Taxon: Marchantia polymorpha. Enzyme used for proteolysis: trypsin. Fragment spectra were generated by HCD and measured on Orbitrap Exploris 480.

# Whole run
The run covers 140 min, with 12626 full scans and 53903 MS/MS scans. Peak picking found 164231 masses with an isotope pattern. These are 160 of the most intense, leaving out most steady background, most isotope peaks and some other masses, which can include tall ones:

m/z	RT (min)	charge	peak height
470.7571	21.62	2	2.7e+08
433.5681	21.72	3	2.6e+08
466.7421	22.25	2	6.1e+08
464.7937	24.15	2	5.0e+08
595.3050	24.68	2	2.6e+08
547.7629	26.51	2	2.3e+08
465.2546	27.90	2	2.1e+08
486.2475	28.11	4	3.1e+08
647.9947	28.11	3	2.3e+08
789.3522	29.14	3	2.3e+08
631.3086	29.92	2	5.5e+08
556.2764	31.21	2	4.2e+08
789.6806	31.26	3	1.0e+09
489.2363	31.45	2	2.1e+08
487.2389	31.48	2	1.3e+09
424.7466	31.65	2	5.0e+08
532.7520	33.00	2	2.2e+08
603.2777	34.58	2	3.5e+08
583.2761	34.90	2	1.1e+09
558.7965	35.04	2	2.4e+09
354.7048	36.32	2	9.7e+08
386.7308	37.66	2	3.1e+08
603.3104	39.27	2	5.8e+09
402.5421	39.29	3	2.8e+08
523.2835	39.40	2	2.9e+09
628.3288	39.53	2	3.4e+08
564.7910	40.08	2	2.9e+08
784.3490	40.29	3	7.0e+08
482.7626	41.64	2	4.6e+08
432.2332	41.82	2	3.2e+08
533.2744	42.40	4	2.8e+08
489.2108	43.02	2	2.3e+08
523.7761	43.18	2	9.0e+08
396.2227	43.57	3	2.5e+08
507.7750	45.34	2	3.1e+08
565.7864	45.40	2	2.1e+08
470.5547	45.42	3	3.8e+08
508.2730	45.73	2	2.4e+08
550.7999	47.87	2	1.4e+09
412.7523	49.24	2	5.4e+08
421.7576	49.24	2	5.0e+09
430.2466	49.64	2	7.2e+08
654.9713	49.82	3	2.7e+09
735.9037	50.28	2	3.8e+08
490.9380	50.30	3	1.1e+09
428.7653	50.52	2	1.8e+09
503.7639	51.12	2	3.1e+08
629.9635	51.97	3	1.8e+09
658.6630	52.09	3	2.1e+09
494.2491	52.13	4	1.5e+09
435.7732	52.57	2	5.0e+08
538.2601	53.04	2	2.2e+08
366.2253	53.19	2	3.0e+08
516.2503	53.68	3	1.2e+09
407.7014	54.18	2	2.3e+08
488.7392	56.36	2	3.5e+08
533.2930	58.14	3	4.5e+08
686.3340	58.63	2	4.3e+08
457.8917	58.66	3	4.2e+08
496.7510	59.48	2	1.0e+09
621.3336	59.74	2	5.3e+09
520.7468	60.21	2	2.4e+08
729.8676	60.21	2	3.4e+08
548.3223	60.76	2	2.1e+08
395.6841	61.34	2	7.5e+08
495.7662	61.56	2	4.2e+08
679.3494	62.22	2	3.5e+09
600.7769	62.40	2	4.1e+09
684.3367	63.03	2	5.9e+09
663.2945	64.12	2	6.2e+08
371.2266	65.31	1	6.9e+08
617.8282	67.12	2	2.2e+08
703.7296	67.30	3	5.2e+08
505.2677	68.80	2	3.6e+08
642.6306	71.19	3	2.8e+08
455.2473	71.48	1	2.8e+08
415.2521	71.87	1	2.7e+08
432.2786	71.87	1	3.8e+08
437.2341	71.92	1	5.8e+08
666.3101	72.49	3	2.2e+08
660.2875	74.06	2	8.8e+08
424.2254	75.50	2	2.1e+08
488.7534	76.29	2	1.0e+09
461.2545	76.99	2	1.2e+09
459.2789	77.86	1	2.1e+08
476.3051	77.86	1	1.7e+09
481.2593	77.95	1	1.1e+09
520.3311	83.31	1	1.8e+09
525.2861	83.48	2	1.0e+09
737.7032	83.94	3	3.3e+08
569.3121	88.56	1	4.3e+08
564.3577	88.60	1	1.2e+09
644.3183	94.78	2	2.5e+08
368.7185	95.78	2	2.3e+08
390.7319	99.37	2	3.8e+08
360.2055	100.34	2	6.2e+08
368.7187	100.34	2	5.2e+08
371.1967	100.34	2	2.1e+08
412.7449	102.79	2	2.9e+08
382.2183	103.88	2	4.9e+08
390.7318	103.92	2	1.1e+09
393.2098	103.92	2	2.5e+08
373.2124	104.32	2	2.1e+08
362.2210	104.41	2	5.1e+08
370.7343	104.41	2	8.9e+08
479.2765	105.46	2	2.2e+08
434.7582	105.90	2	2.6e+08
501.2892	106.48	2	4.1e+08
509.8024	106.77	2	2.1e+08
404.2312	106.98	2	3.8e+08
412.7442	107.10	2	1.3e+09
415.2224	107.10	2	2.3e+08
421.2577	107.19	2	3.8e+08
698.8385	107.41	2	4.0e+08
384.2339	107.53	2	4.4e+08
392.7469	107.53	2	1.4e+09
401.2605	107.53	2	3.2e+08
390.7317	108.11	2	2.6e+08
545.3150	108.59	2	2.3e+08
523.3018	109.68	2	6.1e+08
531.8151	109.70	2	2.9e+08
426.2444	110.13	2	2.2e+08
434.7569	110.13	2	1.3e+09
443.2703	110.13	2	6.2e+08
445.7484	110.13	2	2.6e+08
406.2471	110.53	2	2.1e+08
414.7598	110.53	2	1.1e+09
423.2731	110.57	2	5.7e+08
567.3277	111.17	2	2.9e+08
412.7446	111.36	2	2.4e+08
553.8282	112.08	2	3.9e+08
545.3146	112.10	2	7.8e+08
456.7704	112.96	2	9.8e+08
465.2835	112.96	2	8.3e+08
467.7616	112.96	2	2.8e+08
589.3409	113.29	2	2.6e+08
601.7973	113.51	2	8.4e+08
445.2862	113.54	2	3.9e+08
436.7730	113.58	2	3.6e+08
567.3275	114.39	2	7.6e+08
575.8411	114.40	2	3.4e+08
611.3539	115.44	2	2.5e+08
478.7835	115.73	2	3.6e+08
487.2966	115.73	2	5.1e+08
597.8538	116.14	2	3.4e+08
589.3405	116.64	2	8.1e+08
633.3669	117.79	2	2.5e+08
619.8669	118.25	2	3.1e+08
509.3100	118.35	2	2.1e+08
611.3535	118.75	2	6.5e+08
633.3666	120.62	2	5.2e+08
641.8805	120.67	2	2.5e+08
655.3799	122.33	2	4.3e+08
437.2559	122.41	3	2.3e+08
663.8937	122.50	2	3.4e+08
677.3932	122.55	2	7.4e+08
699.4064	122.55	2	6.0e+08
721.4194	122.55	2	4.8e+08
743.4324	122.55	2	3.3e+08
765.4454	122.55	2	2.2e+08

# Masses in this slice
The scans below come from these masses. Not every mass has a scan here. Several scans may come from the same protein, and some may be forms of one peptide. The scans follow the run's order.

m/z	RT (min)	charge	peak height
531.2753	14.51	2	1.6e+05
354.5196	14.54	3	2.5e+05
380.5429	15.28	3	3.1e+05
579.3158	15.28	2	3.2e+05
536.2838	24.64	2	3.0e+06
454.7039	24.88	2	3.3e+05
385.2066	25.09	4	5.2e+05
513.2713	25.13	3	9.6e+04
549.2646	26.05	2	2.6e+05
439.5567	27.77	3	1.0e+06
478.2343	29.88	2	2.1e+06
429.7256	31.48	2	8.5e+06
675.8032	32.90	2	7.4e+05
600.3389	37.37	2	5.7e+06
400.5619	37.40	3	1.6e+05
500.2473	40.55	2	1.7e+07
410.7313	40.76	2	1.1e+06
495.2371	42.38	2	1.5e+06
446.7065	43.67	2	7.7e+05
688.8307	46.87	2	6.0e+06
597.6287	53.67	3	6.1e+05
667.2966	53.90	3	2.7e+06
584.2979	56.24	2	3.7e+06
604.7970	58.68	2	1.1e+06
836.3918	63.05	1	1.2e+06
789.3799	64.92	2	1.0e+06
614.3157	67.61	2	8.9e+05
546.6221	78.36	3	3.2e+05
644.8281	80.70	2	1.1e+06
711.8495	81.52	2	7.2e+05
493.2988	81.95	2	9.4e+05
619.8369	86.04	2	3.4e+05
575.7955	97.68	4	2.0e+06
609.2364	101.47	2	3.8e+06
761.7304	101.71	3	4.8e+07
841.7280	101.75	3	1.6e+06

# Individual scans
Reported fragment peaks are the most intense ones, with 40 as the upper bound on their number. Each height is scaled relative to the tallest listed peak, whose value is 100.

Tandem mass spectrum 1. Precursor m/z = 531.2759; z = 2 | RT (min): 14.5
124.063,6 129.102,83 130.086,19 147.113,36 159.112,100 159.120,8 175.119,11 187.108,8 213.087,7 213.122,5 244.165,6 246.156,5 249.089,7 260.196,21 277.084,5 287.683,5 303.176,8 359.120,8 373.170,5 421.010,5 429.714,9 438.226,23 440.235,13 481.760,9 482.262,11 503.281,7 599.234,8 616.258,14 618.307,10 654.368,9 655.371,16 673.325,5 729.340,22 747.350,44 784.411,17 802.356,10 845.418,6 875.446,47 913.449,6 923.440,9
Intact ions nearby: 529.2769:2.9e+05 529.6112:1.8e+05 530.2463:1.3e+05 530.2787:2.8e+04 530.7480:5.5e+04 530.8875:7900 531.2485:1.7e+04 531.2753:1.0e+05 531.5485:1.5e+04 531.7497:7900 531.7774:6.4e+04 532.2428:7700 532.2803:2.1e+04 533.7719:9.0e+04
Peptide call: SVKEDNEIK (99%)
Source protein: Anoctamin transmembrane domain-containing protein (AXG93_4382s1010, A0A176VM73)
Peak labels: y1-H2O 129.102, y1-NH3 130.086, y1 147.113, a2 159.112, b2 187.108, y2 260.196, int. EDN 359.120, int. KED 373.170, y7-NH3++ 429.714, y7++ 438.226, y4 503.281, y5 618.307, y6-H2O 729.340, y6 747.350, b7 802.356, y7 875.446

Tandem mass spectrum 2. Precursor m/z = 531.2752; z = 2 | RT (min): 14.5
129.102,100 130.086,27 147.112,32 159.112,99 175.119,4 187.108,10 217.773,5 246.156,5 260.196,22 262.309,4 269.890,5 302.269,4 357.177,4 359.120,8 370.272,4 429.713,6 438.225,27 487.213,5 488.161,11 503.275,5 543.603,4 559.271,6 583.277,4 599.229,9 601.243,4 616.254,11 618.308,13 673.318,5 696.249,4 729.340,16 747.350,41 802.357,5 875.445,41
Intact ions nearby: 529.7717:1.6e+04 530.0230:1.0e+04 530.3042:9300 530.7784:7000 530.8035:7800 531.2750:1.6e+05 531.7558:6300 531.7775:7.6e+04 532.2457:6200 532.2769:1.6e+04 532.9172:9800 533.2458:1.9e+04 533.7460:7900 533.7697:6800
Same precursor as scan 1 and at about the same time. The peaks in common include scan 1's b2, b7, y1, y2, y5, y6, y7 and y7++.
Peptide call: SVKEDNEIK (99%)
Source protein: Anoctamin transmembrane domain-containing protein (AXG93_4382s1010, A0A176VM73)
Peak labels: y1-H2O 129.102, y1-NH3 130.086, y1 147.112, a2 159.112, b2 187.108, y2 260.196, int. NEI 357.177, int. EDN 359.120, y7-NH3++ 429.713, y7++ 438.225, int. KEDN 487.213, int. EDNE 488.161, b5 559.271, y5 618.308, b6 673.318, y6-H2O 729.340, y6 747.350, b7 802.357, y7 875.445

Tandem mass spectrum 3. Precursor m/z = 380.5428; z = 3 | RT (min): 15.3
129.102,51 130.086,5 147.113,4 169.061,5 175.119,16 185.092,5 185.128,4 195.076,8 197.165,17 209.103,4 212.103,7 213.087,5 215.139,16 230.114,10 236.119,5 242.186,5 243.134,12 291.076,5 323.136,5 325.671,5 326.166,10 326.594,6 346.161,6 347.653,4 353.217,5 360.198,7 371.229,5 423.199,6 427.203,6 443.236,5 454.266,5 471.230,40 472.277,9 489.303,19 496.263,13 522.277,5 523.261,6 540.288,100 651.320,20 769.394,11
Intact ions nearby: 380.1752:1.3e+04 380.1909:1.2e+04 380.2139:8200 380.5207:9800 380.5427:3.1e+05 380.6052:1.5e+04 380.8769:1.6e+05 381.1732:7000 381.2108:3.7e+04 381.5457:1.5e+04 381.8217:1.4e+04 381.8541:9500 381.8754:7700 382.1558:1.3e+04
Peptide call: KIETQPT(-h2o)GQR (90%)
Source protein: peptidylprolyl isomerase (AXG93_3506s1310, A0A176VLL2)
Peak labels: y1 175.119, int. TQ-H2O 212.103, int. IE-CO 215.139, int. TQ 230.114, b2 242.186, int. IE 243.134, y6-H2O++ 325.671, y6-NH3++ 326.166, b3-H2O 353.217, y3 360.198, b3 371.229, y4 443.236, b4-H2O 454.266, b4 472.277, y5-H2O 522.277, y5-NH3 523.261, y5 540.288, y6-NH3 651.320, y7 769.394

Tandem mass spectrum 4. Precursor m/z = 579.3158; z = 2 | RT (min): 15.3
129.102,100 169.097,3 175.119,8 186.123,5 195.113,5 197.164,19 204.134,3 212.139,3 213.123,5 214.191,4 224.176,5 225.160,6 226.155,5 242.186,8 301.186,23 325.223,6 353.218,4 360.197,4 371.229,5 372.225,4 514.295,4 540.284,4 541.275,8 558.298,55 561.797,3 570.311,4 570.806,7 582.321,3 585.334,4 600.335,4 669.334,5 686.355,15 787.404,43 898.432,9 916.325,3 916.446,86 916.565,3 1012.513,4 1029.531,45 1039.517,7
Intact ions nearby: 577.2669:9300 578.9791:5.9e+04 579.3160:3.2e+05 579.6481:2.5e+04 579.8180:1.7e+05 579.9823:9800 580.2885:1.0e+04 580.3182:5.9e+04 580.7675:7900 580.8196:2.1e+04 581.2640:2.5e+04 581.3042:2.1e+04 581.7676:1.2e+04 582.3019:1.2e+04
Against scan 3, this peptide measures about 18.01 Da heavier. The peaks in common include scan 3's b2, b3, y1 and y3. Moved by the same mass: scan 3's y5 to 558.298, y7 to 787.404.
Peptide call: KIETQPTGQR (99%)
Source protein: peptidylprolyl isomerase (AXG93_3506s1310, A0A176VLL2)
Peak labels: y1 175.119, a2 214.191, b2-H2O 224.176, b2-NH3 225.160, b2 242.186, b3-H2O 353.218, y3 360.197, b3 371.229, y5-H2O 540.284, y5-NH3 541.275, y5 558.298, precursor-H2O++ 570.311, precursor-NH3++ 570.806, b5-H2O 582.321, b5 600.335, y6-NH3 669.334, y6 686.355, y7 787.404, y8-H2O 898.432, y8 916.446, y9-NH3 1012.513, y9 1029.531

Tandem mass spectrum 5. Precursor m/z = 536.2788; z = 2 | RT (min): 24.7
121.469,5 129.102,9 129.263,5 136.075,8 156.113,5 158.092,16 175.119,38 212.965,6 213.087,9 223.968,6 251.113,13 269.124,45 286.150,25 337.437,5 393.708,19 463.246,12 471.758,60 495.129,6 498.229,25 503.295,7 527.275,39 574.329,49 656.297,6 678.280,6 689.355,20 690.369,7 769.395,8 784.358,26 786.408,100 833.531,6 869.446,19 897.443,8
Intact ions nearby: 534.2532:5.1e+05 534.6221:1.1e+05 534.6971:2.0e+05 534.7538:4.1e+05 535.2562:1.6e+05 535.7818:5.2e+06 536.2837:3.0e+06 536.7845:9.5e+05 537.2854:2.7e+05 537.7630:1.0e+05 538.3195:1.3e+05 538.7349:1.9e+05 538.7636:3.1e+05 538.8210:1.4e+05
Peptide call: ERPDASAGLR (99%)
Source protein: C3H1-type domain-containing protein (Mp_5g00230, A0AAF6BDD2)
Peak labels: y1-NH3 158.092, y1 175.119, int. PD 213.087, b2-NH3 269.124, b2 286.150, y8++ 393.708, y9-NH3++ 463.246, y9++ 471.758, b4 498.229, y5 503.295, precursor-H2O++ 527.275, y6 574.329, b6 656.297, y7 689.355, b8 784.358, y8 786.408, a9 869.446, b9 897.443

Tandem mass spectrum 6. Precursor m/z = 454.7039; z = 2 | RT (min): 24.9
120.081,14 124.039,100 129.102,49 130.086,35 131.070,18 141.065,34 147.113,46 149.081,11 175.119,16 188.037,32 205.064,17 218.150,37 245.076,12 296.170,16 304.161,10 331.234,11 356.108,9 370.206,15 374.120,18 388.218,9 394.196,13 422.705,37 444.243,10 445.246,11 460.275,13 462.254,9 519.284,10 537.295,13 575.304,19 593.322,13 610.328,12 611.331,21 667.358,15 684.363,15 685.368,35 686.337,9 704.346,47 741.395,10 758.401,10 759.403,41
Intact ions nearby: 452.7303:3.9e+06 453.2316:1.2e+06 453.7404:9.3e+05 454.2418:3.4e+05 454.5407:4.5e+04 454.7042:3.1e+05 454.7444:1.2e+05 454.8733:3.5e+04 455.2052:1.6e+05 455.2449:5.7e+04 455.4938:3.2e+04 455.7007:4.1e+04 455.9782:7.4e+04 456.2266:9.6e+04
Peptide call: GM(ox)EDELAK (99%)
Source protein: 33 kDa subunit of oxygen evolving system of photosystem II (AXG93_4295s1910, A0A176WD99)
Peak labels: y1-H2O 129.102, y1-NH3 130.086, b2-CH4SO 141.065, y1 147.113, b2 205.064, y2 218.150, y3 331.234, int. EDE-H2O 356.108, int. EDE 374.120, precursor-CH4SO++ 422.705, y4 460.275, y5 575.304, y6-H2O 686.337, y6 704.346

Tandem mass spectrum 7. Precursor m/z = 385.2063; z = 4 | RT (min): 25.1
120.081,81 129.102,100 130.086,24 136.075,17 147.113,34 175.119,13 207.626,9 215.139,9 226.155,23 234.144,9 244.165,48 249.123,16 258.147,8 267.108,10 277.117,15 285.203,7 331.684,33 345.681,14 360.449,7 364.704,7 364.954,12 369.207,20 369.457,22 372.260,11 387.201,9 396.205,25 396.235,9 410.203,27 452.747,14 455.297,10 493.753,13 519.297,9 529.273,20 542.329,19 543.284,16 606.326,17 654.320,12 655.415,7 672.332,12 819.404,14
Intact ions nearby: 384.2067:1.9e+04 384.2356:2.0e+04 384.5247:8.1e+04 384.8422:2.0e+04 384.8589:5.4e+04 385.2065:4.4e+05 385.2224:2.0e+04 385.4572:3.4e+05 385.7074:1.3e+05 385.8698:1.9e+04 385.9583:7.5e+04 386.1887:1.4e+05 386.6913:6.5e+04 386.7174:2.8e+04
Peptide call: RKEEFELSM(ox)KPK (99%)
Source protein: peptidylprolyl isomerase (AXG93_3506s1310, A0A176VLL2)
Peak labels: F immonium 120.081, y1-H2O 129.102, y1-NH3 130.086, y1 147.113, b3++ 207.626, y2-H2O 226.155, y2 244.165, int. EF-CO 249.123, int. EF 277.117, b2 285.203, b5++ 345.681, precursor-CH4SO++++ 369.207, precursor-CH4SO++++ isotope 369.457, y3 372.260, b3-H2O 396.235, b6++ 410.203, y4-CH4SO 455.297, y4 519.297, y5-CH4SO 542.329, b4 543.284, y5 606.326, y6-CH4SO 655.415, b6 819.404

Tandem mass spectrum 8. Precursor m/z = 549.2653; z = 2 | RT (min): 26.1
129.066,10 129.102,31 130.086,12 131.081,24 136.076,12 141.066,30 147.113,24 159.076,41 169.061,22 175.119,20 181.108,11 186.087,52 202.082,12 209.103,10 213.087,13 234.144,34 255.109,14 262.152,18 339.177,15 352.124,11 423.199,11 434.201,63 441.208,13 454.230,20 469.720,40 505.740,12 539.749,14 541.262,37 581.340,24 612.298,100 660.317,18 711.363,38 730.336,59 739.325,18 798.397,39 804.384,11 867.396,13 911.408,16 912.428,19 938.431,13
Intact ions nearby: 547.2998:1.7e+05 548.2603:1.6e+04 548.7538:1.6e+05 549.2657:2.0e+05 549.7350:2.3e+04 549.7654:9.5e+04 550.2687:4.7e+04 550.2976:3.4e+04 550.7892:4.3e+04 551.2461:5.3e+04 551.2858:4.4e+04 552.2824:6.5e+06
Peptide call: GGANSVASGYSK (99%)
Source protein: Uncharacterized protein (AXG93_3109s1020, A0A176VS93)
Peak labels: y1-H2O 129.102, y1-NH3 130.086, Y immonium 136.076, y1 147.113, b3 186.087, y2 234.144, y4 454.230, y5 541.262, y6 612.298, y7 711.363, y8 798.397

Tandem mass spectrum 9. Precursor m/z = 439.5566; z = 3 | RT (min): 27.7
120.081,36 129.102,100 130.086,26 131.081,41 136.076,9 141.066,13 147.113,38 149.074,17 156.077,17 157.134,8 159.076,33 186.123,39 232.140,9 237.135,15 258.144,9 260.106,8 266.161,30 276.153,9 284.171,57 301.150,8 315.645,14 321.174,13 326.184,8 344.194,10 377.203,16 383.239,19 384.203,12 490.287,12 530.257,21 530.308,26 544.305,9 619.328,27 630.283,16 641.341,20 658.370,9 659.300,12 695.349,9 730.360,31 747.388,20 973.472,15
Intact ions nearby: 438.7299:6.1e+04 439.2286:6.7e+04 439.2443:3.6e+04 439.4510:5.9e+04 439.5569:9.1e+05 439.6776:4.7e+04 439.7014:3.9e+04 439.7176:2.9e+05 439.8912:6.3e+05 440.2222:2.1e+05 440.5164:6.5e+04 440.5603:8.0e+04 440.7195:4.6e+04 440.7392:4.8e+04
Peptide call: GTGKDAEQFVHK (99%)
Source protein: Uncharacterized protein (AXG93_3109s1020, A0A176VS93)
Peak labels: F immonium 120.081, y1-H2O 129.102, y1-NH3 130.086, a2 131.081, b2-H2O 141.066, y1 147.113, b2 159.076, int. GK 186.123, int. VH 237.135, y2-H2O 266.161, y2 284.171, int. GKD 301.150, y5-NH3++ 321.174, b4-H2O 326.184, b4 344.194, y3 383.239, int. FVH 384.203, b6 530.257, y4 530.308, y5-NH3 641.341, y5 658.370, b7 659.300, y8 973.472

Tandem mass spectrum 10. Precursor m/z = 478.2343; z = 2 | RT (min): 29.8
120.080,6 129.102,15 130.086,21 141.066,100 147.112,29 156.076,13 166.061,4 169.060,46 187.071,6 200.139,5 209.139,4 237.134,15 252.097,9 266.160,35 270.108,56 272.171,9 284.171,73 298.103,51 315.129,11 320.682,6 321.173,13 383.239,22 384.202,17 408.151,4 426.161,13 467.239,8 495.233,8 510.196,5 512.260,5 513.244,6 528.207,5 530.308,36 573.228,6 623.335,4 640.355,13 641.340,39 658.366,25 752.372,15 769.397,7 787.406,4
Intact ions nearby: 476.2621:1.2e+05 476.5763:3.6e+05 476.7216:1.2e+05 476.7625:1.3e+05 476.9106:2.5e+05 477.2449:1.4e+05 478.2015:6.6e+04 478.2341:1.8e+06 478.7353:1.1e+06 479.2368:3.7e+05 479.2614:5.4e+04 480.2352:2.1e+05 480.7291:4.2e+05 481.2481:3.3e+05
Against scan 9, the neutral mass is about 361.19 Da lighter. Recurring here: scan 9's y1, y2, y3, y4 and y5. Moved by the same mass: scan 9's b6 to 169.060 (b2 here), b7 to 298.103 (b3 here).
Peptide call: D(-h2o)AEQFVHK (75%); or DAE(-h2o)QFVHK (10%)
Positional isomers that this scan does not fully resolve.
Source protein: Uncharacterized protein (AXG93_3109s1020, A0A176VS93)
Peak labels, taking the likeliest candidate: F immonium 120.080, y1-H2O 129.102, y1-NH3 130.086, a2 141.066, y1 147.112, b2 169.060, int. VH-CO 209.139, int. VH 237.134, y2-H2O 266.160, a3 270.108, y2 284.171, b3 298.103, y5-NH3++ 321.173, y3 383.239, int. FVH 384.202, b4-H2O 408.151, b4 426.161, int. QFVH 512.260, y4 530.308, b5 573.228, y5-NH3 641.340, y5 658.366, y6-H2O 769.397, y6 787.406

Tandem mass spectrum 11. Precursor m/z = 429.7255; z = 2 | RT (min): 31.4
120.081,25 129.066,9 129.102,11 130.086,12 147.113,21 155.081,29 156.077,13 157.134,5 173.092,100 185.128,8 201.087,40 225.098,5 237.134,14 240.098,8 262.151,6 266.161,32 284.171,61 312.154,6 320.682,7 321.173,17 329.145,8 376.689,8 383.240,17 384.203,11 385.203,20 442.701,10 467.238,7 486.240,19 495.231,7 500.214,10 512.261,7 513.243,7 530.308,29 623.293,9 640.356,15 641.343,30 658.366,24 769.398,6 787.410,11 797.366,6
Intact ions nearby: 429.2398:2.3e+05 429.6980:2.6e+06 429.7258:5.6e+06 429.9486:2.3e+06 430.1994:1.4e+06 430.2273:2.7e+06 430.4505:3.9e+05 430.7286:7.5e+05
Against scan 9, this peptide measures about 458.21 Da lighter. The peaks in common include that scan's y1, y2, y3, y4 and y5. Shifted by that mass: that scan's b7 to 201.087 (b2 here).
Peptide call: AEQFVHK (99%)
Source protein: Uncharacterized protein (AXG93_3109s1020, A0A176VS93)
Peak labels: F immonium 120.081, y1-H2O 129.102, y1-NH3 130.086, y1 147.113, a2 173.092, b2 201.087, int. VH 237.134, y2-H2O 266.161, y2 284.171, y5-NH3++ 321.173, b3 329.145, y3 383.240, int. FVH 384.203, y6-H2O++ 385.203, int. QFVH 512.261, y4 530.308, y5-NH3 641.343, y5 658.366, y6-H2O 769.398, y6 787.410

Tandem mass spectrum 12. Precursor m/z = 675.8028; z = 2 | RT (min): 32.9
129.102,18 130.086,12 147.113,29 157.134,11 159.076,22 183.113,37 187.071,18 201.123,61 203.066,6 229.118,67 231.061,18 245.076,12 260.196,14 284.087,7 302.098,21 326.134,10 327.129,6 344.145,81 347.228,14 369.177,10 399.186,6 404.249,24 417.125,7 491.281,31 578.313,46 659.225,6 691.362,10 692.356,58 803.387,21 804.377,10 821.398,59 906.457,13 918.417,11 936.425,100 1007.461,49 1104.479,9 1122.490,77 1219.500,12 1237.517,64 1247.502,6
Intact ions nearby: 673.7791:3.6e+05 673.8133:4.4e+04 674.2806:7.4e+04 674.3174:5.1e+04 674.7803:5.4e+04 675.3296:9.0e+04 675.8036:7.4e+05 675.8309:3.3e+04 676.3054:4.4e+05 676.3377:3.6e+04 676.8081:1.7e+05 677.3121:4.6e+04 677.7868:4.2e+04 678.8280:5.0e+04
Peptide call: LDDADENSSGSLK (99%)
Source protein: C3H1-type domain-containing protein (Mp_5g00230, A0AAF6BDD2)
Peak labels: y1-H2O 129.102, y1-NH3 130.086, y1 147.113, int. DA-CO 159.076, int. DA 187.071, a2 201.123, int. DD-CO 203.066, b2 229.118, int. DD 231.061, int. DE 245.076, y2 260.196, int. DDA 302.098, b3-H2O 326.134, b3 344.145, y3 347.228, y4 404.249, int. DDAD 417.125, y5 491.281, y6 578.313, y7 692.356, y8-H2O 803.387, y8-NH3 804.377, y8 821.398, y9-H2O 918.417, y9 936.425, y10 1007.461, y11-H2O 1104.479, y11 1122.490, y12-H2O 1219.500, y12 1237.517

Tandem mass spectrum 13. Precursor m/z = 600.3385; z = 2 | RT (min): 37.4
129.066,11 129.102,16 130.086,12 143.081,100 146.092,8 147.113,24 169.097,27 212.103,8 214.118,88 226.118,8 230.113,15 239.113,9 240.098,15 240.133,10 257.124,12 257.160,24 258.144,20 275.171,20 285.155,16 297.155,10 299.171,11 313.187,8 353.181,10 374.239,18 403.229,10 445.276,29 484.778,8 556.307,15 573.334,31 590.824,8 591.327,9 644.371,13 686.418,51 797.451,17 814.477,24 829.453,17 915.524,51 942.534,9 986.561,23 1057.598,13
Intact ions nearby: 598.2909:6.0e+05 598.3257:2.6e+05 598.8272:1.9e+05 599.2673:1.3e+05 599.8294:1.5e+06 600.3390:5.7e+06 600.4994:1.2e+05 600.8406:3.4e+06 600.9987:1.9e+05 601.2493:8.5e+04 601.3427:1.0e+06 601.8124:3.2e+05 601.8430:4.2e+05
Peptide call: AAAATQLQAVQK (99%)
Source protein: peptidylprolyl isomerase (AXG93_3506s1310, A0A176VLL2)
Peak labels: y1-H2O 129.102, y1-NH3 130.086, b2 143.081, y1 147.113, int. TQ-H2O 212.103, b3 214.118, int. TQ 230.113, y2-H2O 257.160, y2-NH3 258.144, y2 275.171, b4 285.155, int. QAV 299.171, int. LQA 313.187, y3 374.239, y4 445.276, y9-H2O++ 484.778, y5-NH3 556.307, y5 573.334, y6 686.418, y7-NH3 797.451, y7 814.477, y8 915.524, y9 986.561, y10 1057.598
Further peaks fit a co-eluting peptide: QQIGQAAVNAAK (2+), giving b2 257.124, y4 403.229, y7 644.371, y9 829.453, y10 942.534

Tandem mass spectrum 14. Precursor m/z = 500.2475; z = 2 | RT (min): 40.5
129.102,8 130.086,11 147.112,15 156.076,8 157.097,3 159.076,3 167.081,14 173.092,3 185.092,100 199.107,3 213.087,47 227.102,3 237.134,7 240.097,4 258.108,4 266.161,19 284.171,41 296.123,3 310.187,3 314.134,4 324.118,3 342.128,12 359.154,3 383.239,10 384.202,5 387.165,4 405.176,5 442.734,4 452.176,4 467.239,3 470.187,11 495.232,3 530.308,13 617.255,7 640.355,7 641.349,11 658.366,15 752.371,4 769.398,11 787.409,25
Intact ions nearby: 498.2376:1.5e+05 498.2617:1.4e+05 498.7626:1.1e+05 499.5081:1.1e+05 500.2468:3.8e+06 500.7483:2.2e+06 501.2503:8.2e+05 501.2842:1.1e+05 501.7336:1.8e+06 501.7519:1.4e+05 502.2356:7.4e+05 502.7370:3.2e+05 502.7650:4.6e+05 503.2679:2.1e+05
Against scan 11, the neutral mass is about 141.04 Da heavier. Shared peaks include that scan's y1, y2, y3, y4, y5 and y6. Shifted by that mass: scan 11's b2 to 342.128 (b3 here), b3 to 470.187 (b4 here).
Peptide call: (+26)-DAEQFVHK (75%); or something else (25%)
Source protein: Uncharacterized protein (AXG93_3109s1020, A0A176VS93), if the peptide is right
Peak labels: y1-H2O 129.102, y1-NH3 130.086, y1 147.112, a2 185.092, b2 213.087, int. VH 237.134, int. EQ-H2O 240.097, int. EQ 258.108, y2-H2O 266.161, y2 284.171, a3 314.134, b3-H2O 324.118, b3 342.128, y3 383.239, int. FVH 384.202, int. EQF-H2O 387.165, int. EQF 405.176, b4-H2O 452.176, b4 470.187, y4 530.308, b5 617.255, y5 658.366, y6-H2O 769.398, y6 787.409

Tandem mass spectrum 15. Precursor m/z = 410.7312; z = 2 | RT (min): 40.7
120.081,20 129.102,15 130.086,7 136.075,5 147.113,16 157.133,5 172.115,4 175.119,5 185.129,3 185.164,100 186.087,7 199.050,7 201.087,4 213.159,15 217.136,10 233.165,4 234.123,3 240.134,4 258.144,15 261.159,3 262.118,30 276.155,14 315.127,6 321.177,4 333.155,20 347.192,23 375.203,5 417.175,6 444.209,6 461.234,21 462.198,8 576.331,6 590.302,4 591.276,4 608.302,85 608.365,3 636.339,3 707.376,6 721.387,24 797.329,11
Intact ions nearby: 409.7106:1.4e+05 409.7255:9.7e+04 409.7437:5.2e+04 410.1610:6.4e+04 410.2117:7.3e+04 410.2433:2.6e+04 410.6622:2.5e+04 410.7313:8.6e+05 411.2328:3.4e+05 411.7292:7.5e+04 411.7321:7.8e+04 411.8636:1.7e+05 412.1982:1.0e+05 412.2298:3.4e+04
Peptide call: VIFNAEK (99%)
Source protein: Uncharacterized protein (AXG93_3109s1020, A0A176VS93)
Peak labels: F immonium 120.081, y1-H2O 129.102, y1-NH3 130.086, y1 147.113, a2 185.164, int. NA 186.087, int. AE 201.087, b2 213.159, int. IF-CO 233.165, int. FN-CO 234.123, y2-H2O 258.144, int. IF 261.159, int. FN 262.118, y2 276.155, int. NAE 315.127, int. FNA 333.155, y3 347.192, int. IFN 375.203, y4-NH3 444.209, y4 461.234, int. FNAE 462.198, y5-NH3 591.276, y5 608.302, y6 721.387

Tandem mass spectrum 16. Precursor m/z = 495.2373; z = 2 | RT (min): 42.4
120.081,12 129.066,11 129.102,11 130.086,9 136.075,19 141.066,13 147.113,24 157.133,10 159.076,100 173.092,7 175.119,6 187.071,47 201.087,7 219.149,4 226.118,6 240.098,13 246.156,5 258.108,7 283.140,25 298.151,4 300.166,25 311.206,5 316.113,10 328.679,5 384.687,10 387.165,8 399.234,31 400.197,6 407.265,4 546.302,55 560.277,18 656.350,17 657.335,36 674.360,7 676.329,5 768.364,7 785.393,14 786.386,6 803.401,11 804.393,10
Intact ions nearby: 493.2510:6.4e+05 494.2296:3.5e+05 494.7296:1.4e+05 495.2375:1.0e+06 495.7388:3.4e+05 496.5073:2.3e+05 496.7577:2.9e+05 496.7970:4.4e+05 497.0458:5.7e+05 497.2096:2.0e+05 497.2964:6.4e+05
Peptide call: DAEQFVH(ox)K (90%)
Source protein: Uncharacterized protein (AXG93_3109s1020, A0A176VS93)
Peak labels: F immonium 120.081, y1-H2O 129.102, y1-NH3 130.086, y1 147.113, a2 159.076, int. AE-CO 173.092, b2 187.071, int. AE 201.087, int. EQ-H2O 240.098, int. EQ 258.108, y2-NH3 283.140, y2 300.166, b3 316.113, y3 399.234, int. FVH(ox) 400.197, y4 546.302, y5-NH3 657.335, y5 674.360, y6-H2O 785.393, y6 803.401

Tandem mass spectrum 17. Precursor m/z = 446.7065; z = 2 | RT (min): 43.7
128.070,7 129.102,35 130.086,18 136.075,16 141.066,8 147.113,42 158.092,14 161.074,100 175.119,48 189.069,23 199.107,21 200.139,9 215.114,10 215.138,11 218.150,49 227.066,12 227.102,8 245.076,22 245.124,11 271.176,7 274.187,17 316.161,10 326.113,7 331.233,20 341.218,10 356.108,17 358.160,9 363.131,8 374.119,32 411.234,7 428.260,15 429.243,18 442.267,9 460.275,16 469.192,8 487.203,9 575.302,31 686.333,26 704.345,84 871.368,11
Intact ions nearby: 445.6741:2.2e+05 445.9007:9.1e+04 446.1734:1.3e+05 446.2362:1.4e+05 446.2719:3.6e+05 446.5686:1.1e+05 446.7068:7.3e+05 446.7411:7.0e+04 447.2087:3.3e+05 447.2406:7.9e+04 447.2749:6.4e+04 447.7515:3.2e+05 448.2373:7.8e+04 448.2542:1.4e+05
Against scan 6, this peptide measures about 15.99 Da lighter. Recurring here: that scan's y1, y2, y3, y4, y5 and y6. Shifted by that mass: scan 6's b2 to 189.069.
Peptide call: GMEDELAK (99%)
Source protein: 33 kDa subunit of oxygen evolving system of photosystem II (AXG93_4295s1910, A0A176WD99)
Peak labels: y1-H2O 129.102, y1-NH3 130.086, y1 147.113, a2 161.074, b2 189.069, y2-H2O 200.139, y2 218.150, int. ED-H2O 227.066, int. ED 245.076, y3 331.233, int. EDE-H2O 356.108, int. DEL 358.160, int. EDE 374.119, y4-H2O 442.267, y4 460.275, int. EDEL 487.203, y5 575.302, y6-H2O 686.333, y6 704.345

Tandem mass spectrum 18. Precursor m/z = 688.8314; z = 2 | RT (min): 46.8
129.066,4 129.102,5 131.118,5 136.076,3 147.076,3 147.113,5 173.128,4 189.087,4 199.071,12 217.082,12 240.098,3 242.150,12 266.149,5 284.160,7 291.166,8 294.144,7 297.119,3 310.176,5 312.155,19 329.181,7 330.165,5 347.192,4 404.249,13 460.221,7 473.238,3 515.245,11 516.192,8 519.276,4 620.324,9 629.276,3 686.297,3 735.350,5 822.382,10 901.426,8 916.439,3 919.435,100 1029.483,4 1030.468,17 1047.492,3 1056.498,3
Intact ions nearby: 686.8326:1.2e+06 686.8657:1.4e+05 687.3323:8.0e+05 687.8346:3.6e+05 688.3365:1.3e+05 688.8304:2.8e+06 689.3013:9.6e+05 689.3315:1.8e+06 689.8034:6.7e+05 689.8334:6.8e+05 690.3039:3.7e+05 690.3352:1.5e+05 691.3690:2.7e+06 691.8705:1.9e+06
Peptide call: ESIQPSDTDLGSK (99%)
Source protein: 33 kDa subunit of oxygen evolving system of photosystem II (AXG93_4295s1910, A0A176WD99)
Peak labels: y1-H2O 129.102, y1 147.113, a2 189.087, b2-H2O 199.071, b2 217.082, int. IQ 242.150, y3 291.166, b3-H2O 312.155, int. SIQ 329.181, b3 330.165, y4 404.249, y9++ 460.221, y10-H2O++ 515.245, int. PSDTD 516.192, y5 519.276, y6 620.324, int. PSDTDL 629.276, y7 735.350, y8 822.382, y9-H2O 901.426, y9 919.435, y10-H2O 1029.483, y10-NH3 1030.468, y10 1047.492

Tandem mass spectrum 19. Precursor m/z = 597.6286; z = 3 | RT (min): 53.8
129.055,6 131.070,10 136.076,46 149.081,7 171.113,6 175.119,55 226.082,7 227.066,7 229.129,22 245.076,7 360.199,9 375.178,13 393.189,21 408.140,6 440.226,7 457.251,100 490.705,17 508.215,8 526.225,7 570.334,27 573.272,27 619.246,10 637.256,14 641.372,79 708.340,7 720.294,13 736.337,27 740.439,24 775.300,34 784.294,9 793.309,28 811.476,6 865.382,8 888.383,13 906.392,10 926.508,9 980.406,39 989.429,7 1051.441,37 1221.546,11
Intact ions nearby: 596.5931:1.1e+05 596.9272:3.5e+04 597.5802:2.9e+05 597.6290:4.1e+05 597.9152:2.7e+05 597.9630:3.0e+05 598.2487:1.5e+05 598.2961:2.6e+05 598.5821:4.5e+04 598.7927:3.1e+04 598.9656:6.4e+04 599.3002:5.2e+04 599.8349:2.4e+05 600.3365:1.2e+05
Peptide call: GRGGSTGYEDAVALPAGGR (99%)
Source protein: 33 kDa subunit of oxygen evolving system of photosystem II (AXG93_4295s1910, A0A176WD99)
Peak labels: Y immonium 136.076, int. AV 171.113, y1 175.119, int. ED-H2O 227.066, y5++ 229.129, int. ED 245.076, y4 360.199, int. YED 408.140, y5-NH3 440.226, y5 457.251, b10++ 490.705, b11++ 526.225, y6 570.334, b7 573.272, y7 641.372, a8 708.340, b8 736.337, y8 740.439, y9 811.476, b9 865.382, y10 926.508, b10 980.406, b11 1051.441, b13 1221.546

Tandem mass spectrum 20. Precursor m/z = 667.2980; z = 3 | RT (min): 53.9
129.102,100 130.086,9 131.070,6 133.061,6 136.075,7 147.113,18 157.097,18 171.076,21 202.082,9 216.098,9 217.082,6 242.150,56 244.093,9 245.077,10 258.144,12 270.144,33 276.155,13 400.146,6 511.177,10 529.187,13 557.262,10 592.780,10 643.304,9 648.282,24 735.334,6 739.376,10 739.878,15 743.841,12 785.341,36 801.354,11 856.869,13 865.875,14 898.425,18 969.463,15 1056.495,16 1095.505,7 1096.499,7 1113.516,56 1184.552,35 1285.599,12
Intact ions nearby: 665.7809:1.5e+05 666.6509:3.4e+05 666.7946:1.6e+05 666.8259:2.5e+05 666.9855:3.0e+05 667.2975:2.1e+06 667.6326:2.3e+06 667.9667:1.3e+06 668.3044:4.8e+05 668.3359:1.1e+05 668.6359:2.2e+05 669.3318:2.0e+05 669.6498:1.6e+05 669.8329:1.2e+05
Peptide call: (ac)-AGVEDSNTAGSALHNEEEK (99%)
Source protein: Small ubiquitin-related modifier (AXG93_4324s1380, A0A176W1D5)
Peak labels: y1-H2O 129.102, y1-NH3 130.086, y1 147.113, int. GV 157.097, b2 171.076, int. SN 202.082, int. NT 216.098, int. ED-CO 217.082, a3 242.150, int. NE 244.093, int. ED 245.077, y2-H2O 258.144, b3 270.144, y2 276.155, y10++ 557.262, y11++ 592.780, y12++ 643.304, y5 648.282, y14-NH3++ 735.334, y14++ 743.841, y6 785.341, y15++ 801.354, y16-H2O++ 856.869, y16++ 865.875, y7 898.425, y8 969.463, y9 1056.495, y10-H2O 1095.505, y10-H2O isotope 1096.499, y10 1113.516, y11 1184.552, y12 1285.599

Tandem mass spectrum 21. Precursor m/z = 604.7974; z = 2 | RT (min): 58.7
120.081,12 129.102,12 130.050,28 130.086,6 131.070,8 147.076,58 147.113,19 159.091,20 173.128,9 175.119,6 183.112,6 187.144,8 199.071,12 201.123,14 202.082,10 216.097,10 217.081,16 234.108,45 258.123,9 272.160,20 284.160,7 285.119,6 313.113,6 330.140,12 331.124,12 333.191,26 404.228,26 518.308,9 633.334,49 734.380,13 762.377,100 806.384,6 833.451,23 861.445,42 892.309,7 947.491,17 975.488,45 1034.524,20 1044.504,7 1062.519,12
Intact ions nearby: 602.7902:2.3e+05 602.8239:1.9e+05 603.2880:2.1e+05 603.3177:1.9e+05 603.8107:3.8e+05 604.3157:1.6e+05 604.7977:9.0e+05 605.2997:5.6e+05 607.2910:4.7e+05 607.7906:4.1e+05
Peptide call: RLTFDEVNSQ (99%)
Source protein: 33 kDa subunit of oxygen evolving system of photosystem II (AXG93_4295s1910, A0A176WD99)
Peak labels: F immonium 120.081, y1-NH3 130.050, y1 147.076, int. NS 202.082, y2-H2O 216.097, y2-NH3 217.081, y2 234.108, y3-H2O 330.140, y3-NH3 331.124, b4 518.308, b5 633.334, a6 734.380, b6 762.377, a7 833.451, b7 861.445, a8 947.491, b8 975.488, a9 1034.524, b9-H2O 1044.504, b9 1062.519

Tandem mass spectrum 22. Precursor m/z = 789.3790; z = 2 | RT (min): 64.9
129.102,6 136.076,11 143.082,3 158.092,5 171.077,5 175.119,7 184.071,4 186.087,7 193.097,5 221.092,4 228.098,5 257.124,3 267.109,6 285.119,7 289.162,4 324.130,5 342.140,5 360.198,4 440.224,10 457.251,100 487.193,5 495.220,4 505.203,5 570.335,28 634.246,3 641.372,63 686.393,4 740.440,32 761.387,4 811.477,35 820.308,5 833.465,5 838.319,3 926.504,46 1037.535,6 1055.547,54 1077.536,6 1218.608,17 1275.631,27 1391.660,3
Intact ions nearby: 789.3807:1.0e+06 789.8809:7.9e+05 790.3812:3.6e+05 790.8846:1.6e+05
Against scan 19, the neutral mass is about 213.12 Da lighter. Shared peaks include that scan's y1, y4, y5, y6, y7, y8, y9 and y10. Shifted by that mass: that scan's b11 to 838.319 (b9 here).
Peptide call: GGSTGYEDAVALPAGGR (99%)
Source protein: 33 kDa subunit of oxygen evolving system of photosystem II (AXG93_4295s1910, A0A176WD99)
Peak labels: Y immonium 136.076, y1-NH3 158.092, y1 175.119, b3-H2O 184.071, int. AGG 186.087, int. GY-CO 193.097, int. GY 221.092, b4-H2O 285.119, y3 289.162, b5-H2O 342.140, y4 360.198, y5-NH3 440.224, y5 457.251, b6-H2O 505.203, y6 570.335, b7-H2O 634.246, y7 641.372, y8 740.440, y9 811.477, b9-H2O 820.308, b9 838.319, y10 926.504, y11-H2O 1037.535, y11 1055.547, y12 1218.608, y13 1275.631

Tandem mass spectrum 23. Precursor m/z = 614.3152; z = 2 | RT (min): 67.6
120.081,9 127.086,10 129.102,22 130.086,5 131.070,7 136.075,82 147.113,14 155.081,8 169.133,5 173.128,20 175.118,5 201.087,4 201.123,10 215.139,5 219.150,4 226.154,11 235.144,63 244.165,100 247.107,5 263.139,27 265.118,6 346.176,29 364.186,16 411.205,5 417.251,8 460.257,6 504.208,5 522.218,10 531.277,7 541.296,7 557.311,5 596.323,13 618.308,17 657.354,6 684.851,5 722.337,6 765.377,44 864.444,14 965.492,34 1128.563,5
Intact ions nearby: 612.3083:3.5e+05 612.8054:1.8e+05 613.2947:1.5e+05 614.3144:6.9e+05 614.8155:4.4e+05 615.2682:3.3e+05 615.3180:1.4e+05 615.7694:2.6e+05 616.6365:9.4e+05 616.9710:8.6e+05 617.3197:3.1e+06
Peptide call: VYTVFSATDPK (99%)
Source protein: Uncharacterized protein (AXG93_3109s1020, A0A176VS93)
Peak labels: F immonium 120.081, y1-H2O 129.102, y1-NH3 130.086, Y immonium 136.075, y1 147.113, int. TV-CO 173.128, int. TV 201.123, y2-H2O 226.154, a2 235.144, y2 244.165, int. YT-H2O 247.107, b2 263.139, int. YT 265.118, b3-H2O 346.176, b3 364.186, y5 531.277, y6 618.308, y7 765.377, y8 864.444, y9 965.492, y10 1128.563

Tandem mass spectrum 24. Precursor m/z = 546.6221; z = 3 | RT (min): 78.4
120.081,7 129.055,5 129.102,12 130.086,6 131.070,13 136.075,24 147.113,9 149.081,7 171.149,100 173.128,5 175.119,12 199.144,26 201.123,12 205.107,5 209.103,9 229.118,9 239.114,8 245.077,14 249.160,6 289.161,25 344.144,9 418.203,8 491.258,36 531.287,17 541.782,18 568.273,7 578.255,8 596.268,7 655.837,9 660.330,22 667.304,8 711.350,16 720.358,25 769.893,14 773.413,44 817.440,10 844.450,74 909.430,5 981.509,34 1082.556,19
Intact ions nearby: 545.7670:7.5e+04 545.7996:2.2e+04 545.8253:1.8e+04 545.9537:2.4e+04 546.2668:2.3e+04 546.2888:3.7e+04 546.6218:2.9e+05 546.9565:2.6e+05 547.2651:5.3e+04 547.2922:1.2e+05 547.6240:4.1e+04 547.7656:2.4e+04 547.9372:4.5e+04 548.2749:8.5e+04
Peptide call: VVEDLTHALEIENR (99%)
Source protein: non-specific serine/threonine protein kinase (AXG93_285s1220, A0A176VTL0)
Peak labels: a2 171.149, y1 175.119, b2 199.144, int. VE-CO 201.123, int. HA 209.103, int. VE 229.118, int. TH 239.114, int. ED 245.077, y2 289.161, int. VED 344.144, y3 418.203, y8++ 491.258, y4 531.287, y9++ 541.782, y11++ 655.837, y5 660.330, y12-H2O++ 711.350, y12++ 720.358, y13++ 769.893, y6 773.413, y7 844.450, y8 981.509, y9 1082.556

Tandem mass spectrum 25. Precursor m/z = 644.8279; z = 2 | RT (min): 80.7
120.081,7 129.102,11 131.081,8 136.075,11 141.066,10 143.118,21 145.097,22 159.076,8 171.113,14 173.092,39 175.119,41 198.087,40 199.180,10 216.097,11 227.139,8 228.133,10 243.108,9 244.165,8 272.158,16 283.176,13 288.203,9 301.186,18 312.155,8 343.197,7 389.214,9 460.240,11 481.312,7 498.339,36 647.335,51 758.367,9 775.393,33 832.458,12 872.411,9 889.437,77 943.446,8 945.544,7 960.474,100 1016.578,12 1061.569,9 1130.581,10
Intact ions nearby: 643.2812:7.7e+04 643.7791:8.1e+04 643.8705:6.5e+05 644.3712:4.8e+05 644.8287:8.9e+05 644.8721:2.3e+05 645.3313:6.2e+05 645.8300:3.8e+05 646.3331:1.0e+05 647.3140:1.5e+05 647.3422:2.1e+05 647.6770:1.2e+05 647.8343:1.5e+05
Peptide call: GTGLANQC(mmts)PIIR (99%)
Source protein: 33 kDa subunit of oxygen evolving system of photosystem II (AXG93_4295s1910, A0A176WD99)
Peak labels: a2 131.081, b2-H2O 141.066, int. GL-CO 143.118, b2 159.076, int. GL 171.113, y1 175.119, b3-H2O 198.087, b3 216.097, int. NQ 243.108, int. TGL 272.158, y2 288.203, int. TGLA 343.197, y4-NH3 481.312, y4 498.339, y5 647.335, y6-NH3 758.367, y6 775.393, y7-NH3 872.411, y7 889.437, y8-NH3 943.446, y8 960.474, y10 1130.581

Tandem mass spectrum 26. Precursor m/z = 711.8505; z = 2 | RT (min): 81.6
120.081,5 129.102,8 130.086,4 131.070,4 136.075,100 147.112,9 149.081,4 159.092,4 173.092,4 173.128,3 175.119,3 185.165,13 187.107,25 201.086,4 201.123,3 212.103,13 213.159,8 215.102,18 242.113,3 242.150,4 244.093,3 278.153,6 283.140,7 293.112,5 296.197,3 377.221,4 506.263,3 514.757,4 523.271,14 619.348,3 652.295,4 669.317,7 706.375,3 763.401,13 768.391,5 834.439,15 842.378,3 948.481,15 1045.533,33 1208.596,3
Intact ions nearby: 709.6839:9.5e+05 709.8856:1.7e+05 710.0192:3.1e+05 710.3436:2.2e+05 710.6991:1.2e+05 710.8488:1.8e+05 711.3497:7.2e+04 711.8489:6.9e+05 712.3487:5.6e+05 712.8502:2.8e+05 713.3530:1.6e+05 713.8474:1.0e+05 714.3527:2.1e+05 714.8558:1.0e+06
Peptide call: DVYPNAGSLEVMK (99%)
Source protein: peptidylprolyl isomerase (AXG93_3506s1310, A0A176VLL2)
Peak labels: y1-H2O 129.102, y1-NH3 130.086, Y immonium 136.075, y1 147.112, int. SL-CO 173.128, a2 187.107, int. SL 201.123, int. PN 212.103, b2 215.102, y2 278.153, int. PNA 283.140, y3 377.221, y4 506.263, y10-NH3++ 514.757, y10++ 523.271, y5 619.348, y6 706.375, y7 763.401, y8 834.439, y9 948.481, y10 1045.533, y11 1208.596

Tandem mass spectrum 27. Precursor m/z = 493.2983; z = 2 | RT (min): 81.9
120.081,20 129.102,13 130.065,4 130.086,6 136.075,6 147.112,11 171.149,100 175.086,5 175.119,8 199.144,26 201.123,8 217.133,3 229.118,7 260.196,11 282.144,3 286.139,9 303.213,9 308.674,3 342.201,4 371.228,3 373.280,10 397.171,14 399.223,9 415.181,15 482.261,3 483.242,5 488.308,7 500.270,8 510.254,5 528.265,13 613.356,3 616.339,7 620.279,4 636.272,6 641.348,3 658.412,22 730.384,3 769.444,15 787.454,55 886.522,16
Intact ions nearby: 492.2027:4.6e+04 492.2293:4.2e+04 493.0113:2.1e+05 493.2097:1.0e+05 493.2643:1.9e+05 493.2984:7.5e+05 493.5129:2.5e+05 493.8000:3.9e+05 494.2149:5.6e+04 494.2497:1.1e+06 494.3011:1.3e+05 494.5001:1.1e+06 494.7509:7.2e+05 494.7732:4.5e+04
Peptide call: VVEGLDLLK (99%)
Source protein: peptidylprolyl isomerase (AXG93_3506s1310, A0A176VLL2)
Peak labels: y1-H2O 129.102, y1-NH3 130.086, y1 147.112, a2 171.149, b2 199.144, int. VE-CO 201.123, int. VE 229.118, y2 260.196, int. VEG 286.139, int. LDL 342.201, y3 373.280, int. VEGL 399.223, int. EGLD 415.181, y4 488.308, y6 658.412, y7-H2O 769.444, y7 787.454, y8 886.522

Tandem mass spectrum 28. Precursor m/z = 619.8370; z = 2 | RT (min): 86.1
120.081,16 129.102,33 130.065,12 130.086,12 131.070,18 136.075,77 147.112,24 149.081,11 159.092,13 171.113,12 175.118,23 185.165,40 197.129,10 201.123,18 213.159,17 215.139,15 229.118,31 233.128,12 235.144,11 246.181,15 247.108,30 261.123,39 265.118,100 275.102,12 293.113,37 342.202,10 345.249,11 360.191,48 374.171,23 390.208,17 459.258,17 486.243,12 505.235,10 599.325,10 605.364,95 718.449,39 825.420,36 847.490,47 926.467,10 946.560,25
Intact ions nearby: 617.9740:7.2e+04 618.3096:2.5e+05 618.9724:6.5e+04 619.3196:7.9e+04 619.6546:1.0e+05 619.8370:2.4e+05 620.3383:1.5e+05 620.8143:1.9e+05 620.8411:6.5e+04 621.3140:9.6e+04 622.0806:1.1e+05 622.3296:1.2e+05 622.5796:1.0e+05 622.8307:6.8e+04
Peptide call: EYVELPYVVK (99%)
Source protein: Glycoprotease 2 (GCP2, A0A176WL81)
Peak labels: y1-H2O 129.102, y1-NH3 130.086, Y immonium 136.075, y1 147.112, int. VE-CO 201.123, int. VE 229.118, int. PY-CO 233.128, y2 246.181, int. PY 261.123, a2 265.118, b2-H2O 275.102, b2 293.113, int. VEL 342.202, y3 345.249, int. PYV 360.191, b3-H2O 374.171, int. PYVV 459.258, y5 605.364, y6 718.449, y7 847.490, y8 946.560

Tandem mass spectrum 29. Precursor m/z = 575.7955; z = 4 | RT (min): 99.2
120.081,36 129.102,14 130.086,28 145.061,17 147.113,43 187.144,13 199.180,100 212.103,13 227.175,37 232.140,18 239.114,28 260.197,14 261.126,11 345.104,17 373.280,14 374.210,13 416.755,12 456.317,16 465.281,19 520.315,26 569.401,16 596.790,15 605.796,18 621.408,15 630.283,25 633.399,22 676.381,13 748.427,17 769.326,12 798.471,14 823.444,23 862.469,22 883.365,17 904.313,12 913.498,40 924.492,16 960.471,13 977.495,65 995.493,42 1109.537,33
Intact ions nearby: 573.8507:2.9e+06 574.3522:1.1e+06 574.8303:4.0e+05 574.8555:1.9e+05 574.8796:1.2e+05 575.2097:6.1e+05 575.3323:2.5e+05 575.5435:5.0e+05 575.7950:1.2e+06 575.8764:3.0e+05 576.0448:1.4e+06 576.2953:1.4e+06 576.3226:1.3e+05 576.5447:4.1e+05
Peptide call: IITHPNFN(deam)GNTLDNDIM(ox)LIK (90%); or IITHPNFNGN(deam)TLDNDIM(ox)LIK (5%)
Positional isomers that this scan does not fully resolve.
Source protein: Trypsin (P00761, Sus scrofa), a common contaminant
Peak labels, taking the likeliest candidate: F immonium 120.081, y1-H2O 129.102, y1-NH3 130.086, y1 147.113, y3++ 187.144, a2 199.180, int. PN 212.103, b2 227.175, int. TH 239.114, y2 260.197, int. IM(ox) 261.126, int. DND 345.104, y3 373.280, int. IM(ox)L 374.210, y4-CH4SO 456.317, b4 465.281, y4 520.315, y5-CH4SO 569.401, b11-H2O++ 596.790, b11++ 605.796, y5 633.399, b6 676.381, y6 748.427, y7-CH4SO 798.471, b7 823.444, y7 862.469, y8-CH4SO 913.498, y8-NH3 960.471, y8 977.495, b9 995.493, b10 1109.537

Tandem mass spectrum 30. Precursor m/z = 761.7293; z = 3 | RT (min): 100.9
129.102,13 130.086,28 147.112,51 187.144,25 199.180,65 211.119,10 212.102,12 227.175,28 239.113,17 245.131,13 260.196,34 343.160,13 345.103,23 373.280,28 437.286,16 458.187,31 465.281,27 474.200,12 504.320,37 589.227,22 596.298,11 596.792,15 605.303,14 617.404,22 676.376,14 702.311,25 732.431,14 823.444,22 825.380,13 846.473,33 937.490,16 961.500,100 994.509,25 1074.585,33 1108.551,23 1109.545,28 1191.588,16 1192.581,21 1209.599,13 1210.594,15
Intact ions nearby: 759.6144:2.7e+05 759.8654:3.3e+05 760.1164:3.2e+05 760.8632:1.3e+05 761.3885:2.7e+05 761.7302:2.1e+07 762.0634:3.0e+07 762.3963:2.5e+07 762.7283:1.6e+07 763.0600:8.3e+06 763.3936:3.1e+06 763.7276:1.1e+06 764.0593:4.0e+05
Against scan 29, the neutral mass is about 16.99 Da lighter. Shared peaks include that scan's b2, b4, b6, b7, y1, y2, y3 and y3++.
Peptide call: IITHPNFNGNTLDNDIMLIK (99%)
Source protein: Trypsin (P00761, Sus scrofa), a common contaminant
Peak labels: y1-H2O 129.102, y1-NH3 130.086, y1 147.112, y3++ 187.144, a2 199.180, int. TH-CO 211.119, int. PN 212.102, b2 227.175, int. TH 239.113, int. IM 245.131, y2 260.196, int. LDN 343.160, int. DND 345.103, y3 373.280, a4 437.286, int. LDND 458.187, b4 465.281, int. NDIM 474.200, y4 504.320, b11-H2O++ 596.298, b11-NH3++ 596.792, b11++ 605.303, y5 617.404, b6 676.376, y6 732.431, b7 823.444, b15-NH3++ 825.380, y7 846.473, b8 937.490, y8 961.500, b9 994.509, y9 1074.585, b10 1108.551, b10 isotope 1109.545, b11-H2O 1191.588, b11-NH3 1192.581, b11 1209.599, b11 isotope 1210.594

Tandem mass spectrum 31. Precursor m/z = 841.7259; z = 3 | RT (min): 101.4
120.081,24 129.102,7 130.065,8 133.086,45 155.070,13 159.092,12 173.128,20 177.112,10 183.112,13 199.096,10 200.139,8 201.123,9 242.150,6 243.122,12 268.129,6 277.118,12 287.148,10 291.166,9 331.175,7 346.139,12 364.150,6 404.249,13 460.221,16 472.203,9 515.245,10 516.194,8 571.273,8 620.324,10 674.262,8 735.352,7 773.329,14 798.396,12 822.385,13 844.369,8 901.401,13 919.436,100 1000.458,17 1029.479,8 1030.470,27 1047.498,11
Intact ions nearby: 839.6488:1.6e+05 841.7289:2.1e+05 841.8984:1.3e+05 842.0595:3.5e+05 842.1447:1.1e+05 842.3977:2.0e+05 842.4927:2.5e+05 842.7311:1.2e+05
Compared with scan 18, the neutral mass is about 1146.51 Da heavier. The peaks in common include that scan's y3, y4, y6, y7, y8, y9, y9++ and y10.
Peptide call: SDPSTGEVAGVFESIQPSDTDLGSK (99%)
Source protein: 33 kDa subunit of oxygen evolving system of photosystem II (AXG93_4295s1910, A0A176WD99)
Peak labels: F immonium 120.081, y1-H2O 129.102, int. SI-CO 173.128, int. SI-H2O 183.112, int. SI 201.123, int. IQ 242.150, int. FE 277.118, y3 291.166, int. FES-H2O 346.139, int. FES 364.150, y4 404.249, y9++ 460.221, int. PSTGE 472.203, y10-H2O++ 515.245, int. PSDTD 516.194, int. PSTGEV 571.273, y6 620.324, b7 674.262, y7 735.352, b8 773.329, y8 822.385, b9 844.369, y9 919.436, b11 1000.458, y10-H2O 1029.479, y10-NH3 1030.470, y10 1047.498

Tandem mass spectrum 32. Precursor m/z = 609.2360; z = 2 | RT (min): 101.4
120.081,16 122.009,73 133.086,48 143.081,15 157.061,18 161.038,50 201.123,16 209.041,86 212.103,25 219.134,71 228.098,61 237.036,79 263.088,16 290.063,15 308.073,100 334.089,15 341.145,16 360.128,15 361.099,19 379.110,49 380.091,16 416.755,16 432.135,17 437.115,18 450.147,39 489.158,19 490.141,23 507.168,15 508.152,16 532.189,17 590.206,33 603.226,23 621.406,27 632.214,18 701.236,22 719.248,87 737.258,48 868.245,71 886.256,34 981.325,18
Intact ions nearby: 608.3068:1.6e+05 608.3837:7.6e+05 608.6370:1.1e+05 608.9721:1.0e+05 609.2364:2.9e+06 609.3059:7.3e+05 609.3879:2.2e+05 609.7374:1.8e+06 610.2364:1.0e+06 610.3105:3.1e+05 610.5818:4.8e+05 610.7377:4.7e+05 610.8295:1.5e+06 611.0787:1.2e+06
Peptide call: SC(mmts)AAAGTEC(mmts)LIS (99%)
Source protein: Trypsin (P00761, Sus scrofa), a common contaminant
Peak labels: int. AA 143.081, y2-H2O 201.123, a2 209.041, y2 219.134, b2 237.036, int. C(mmts)L 263.088, b3-H2O 290.063, b3 308.073, b4-H2O 361.099, b4 379.110, int. TEC(mmts) 380.091, b5-H2O 432.135, int. GTEC(mmts) 437.115, b5 450.147, b6-H2O 489.158, b6 507.168, b7-H2O 590.206, b8-H2O 719.248, b8 737.258, b9-H2O 868.245, b9 886.256, b10-H2O 981.325

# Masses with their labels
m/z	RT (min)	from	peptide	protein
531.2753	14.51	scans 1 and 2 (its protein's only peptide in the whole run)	SVKEDNEIK	Anoctamin transmembrane domain-containing protein (A0A176VM73) (rests on one peptide)
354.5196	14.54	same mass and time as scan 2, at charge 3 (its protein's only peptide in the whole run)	SVKEDNEIK	Anoctamin transmembrane domain-containing protein (A0A176VM73) (rests on one peptide)
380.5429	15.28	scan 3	KIETQPT(-h2o)GQR	peptidylprolyl isomerase (A0A176VLL2)
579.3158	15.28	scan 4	KIETQPTGQR	peptidylprolyl isomerase (A0A176VLL2)
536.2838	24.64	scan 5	ERPDASAGLR	C3H1-type domain-containing protein (A0AAF6BDD2)
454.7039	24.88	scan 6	GM(ox)EDELAK	33 kDa subunit of oxygen evolving system of photosystem II (A0A176WD99)
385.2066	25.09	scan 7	RKEEFELSM(ox)KPK	peptidylprolyl isomerase (A0A176VLL2)
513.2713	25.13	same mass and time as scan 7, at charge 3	RKEEFELSM(ox)KPK	peptidylprolyl isomerase (A0A176VLL2)
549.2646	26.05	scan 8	GGANSVASGYSK	Uncharacterized protein (A0A176VS93)
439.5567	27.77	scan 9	GTGKDAEQFVHK	Uncharacterized protein (A0A176VS93)
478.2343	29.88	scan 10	D(-h2o)AEQFVHK (site uncertain)	Uncharacterized protein (A0A176VS93)
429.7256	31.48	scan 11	AEQFVHK	Uncharacterized protein (A0A176VS93)
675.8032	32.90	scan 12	LDDADENSSGSLK	C3H1-type domain-containing protein (A0AAF6BDD2)
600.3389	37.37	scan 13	AAAATQLQAVQK	peptidylprolyl isomerase (A0A176VLL2)
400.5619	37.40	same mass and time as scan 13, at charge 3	AAAATQLQAVQK	peptidylprolyl isomerase (A0A176VLL2)
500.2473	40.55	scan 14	(+26)-DAEQFVHK (uncertain)	Uncharacterized protein (A0A176VS93), if the peptide is right
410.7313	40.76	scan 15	VIFNAEK	Uncharacterized protein (A0A176VS93)
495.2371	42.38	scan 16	DAEQFVH(ox)K	Uncharacterized protein (A0A176VS93)
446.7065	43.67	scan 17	GMEDELAK	33 kDa subunit of oxygen evolving system of photosystem II (A0A176WD99)
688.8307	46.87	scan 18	ESIQPSDTDLGSK	33 kDa subunit of oxygen evolving system of photosystem II (A0A176WD99)
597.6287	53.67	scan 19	GRGGSTGYEDAVALPAGGR	33 kDa subunit of oxygen evolving system of photosystem II (A0A176WD99)
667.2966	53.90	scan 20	(ac)-AGVEDSNTAGSALHNEEEK	Small ubiquitin-related modifier (A0A176W1D5)
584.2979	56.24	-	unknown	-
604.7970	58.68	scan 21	RLTFDEVNSQ	33 kDa subunit of oxygen evolving system of photosystem II (A0A176WD99)
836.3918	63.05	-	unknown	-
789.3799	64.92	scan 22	GGSTGYEDAVALPAGGR	33 kDa subunit of oxygen evolving system of photosystem II (A0A176WD99)
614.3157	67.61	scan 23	VYTVFSATDPK	Uncharacterized protein (A0A176VS93)
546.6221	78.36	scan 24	VVEDLTHALEIENR	non-specific serine/threonine protein kinase (A0A176VTL0)
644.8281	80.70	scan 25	GTGLANQC(mmts)PIIR	33 kDa subunit of oxygen evolving system of photosystem II (A0A176WD99)
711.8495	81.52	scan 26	DVYPNAGSLEVMK	peptidylprolyl isomerase (A0A176VLL2)
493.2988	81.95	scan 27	VVEGLDLLK	peptidylprolyl isomerase (A0A176VLL2)
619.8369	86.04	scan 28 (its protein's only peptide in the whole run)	EYVELPYVVK	GCP2 (rests on one peptide)
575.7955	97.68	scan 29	IITHPNFN(deam)GNTLDNDIM(ox)LIK (site uncertain)	Trypsin (P00761) of Sus scrofa, a contaminant
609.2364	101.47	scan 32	SC(mmts)AAAGTEC(mmts)LIS	Trypsin (P00761) of Sus scrofa, a contaminant
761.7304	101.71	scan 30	IITHPNFNGNTLDNDIMLIK	Trypsin (P00761) of Sus scrofa, a contaminant
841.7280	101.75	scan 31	SDPSTGEVAGVFESIQPSDTDLGSK	33 kDa subunit of oxygen evolving system of photosystem II (A0A176WD99)

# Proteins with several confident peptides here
- Scans 3, 4, 7, 13, 26 and 27: 5 peptides of peptidylprolyl isomerase (AXG93_3506s1310, A0A176VLL2). These scans cover residues 145-163, 375-386 and 411-435 of its 768 residues.
- Scans 5 and 12: 2 peptides of C3H1-type domain-containing protein (Mp_5g00230, A0AAF6BDD2). These scans cover residues 472-481 and 856-868 of its 1162 residues.
- Scans 6, 17, 18, 19, 21, 22, 25 and 31: 7 peptides of 33 kDa subunit of oxygen evolving system of photosystem II (AXG93_4295s1910, A0A176WD99). These scans cover residues 88-97, 104-115, 243-269 and 289-313 of its 329 residues.
- Scans 8, 9, 10, 11, 15, 16 and 23: 6 peptides of Uncharacterized protein (AXG93_3109s1020, A0A176VS93). These scans cover residues 5-16, 226-237, 252-262 and 307-313 of its 474 residues. Scan 14 may belong here too.
- Scans 29, 30 and 32: 2 peptides of Trypsin (P00761, Sus scrofa), a common contaminant. These scans cover residues 78-97 and 116-127 of its 231 residues.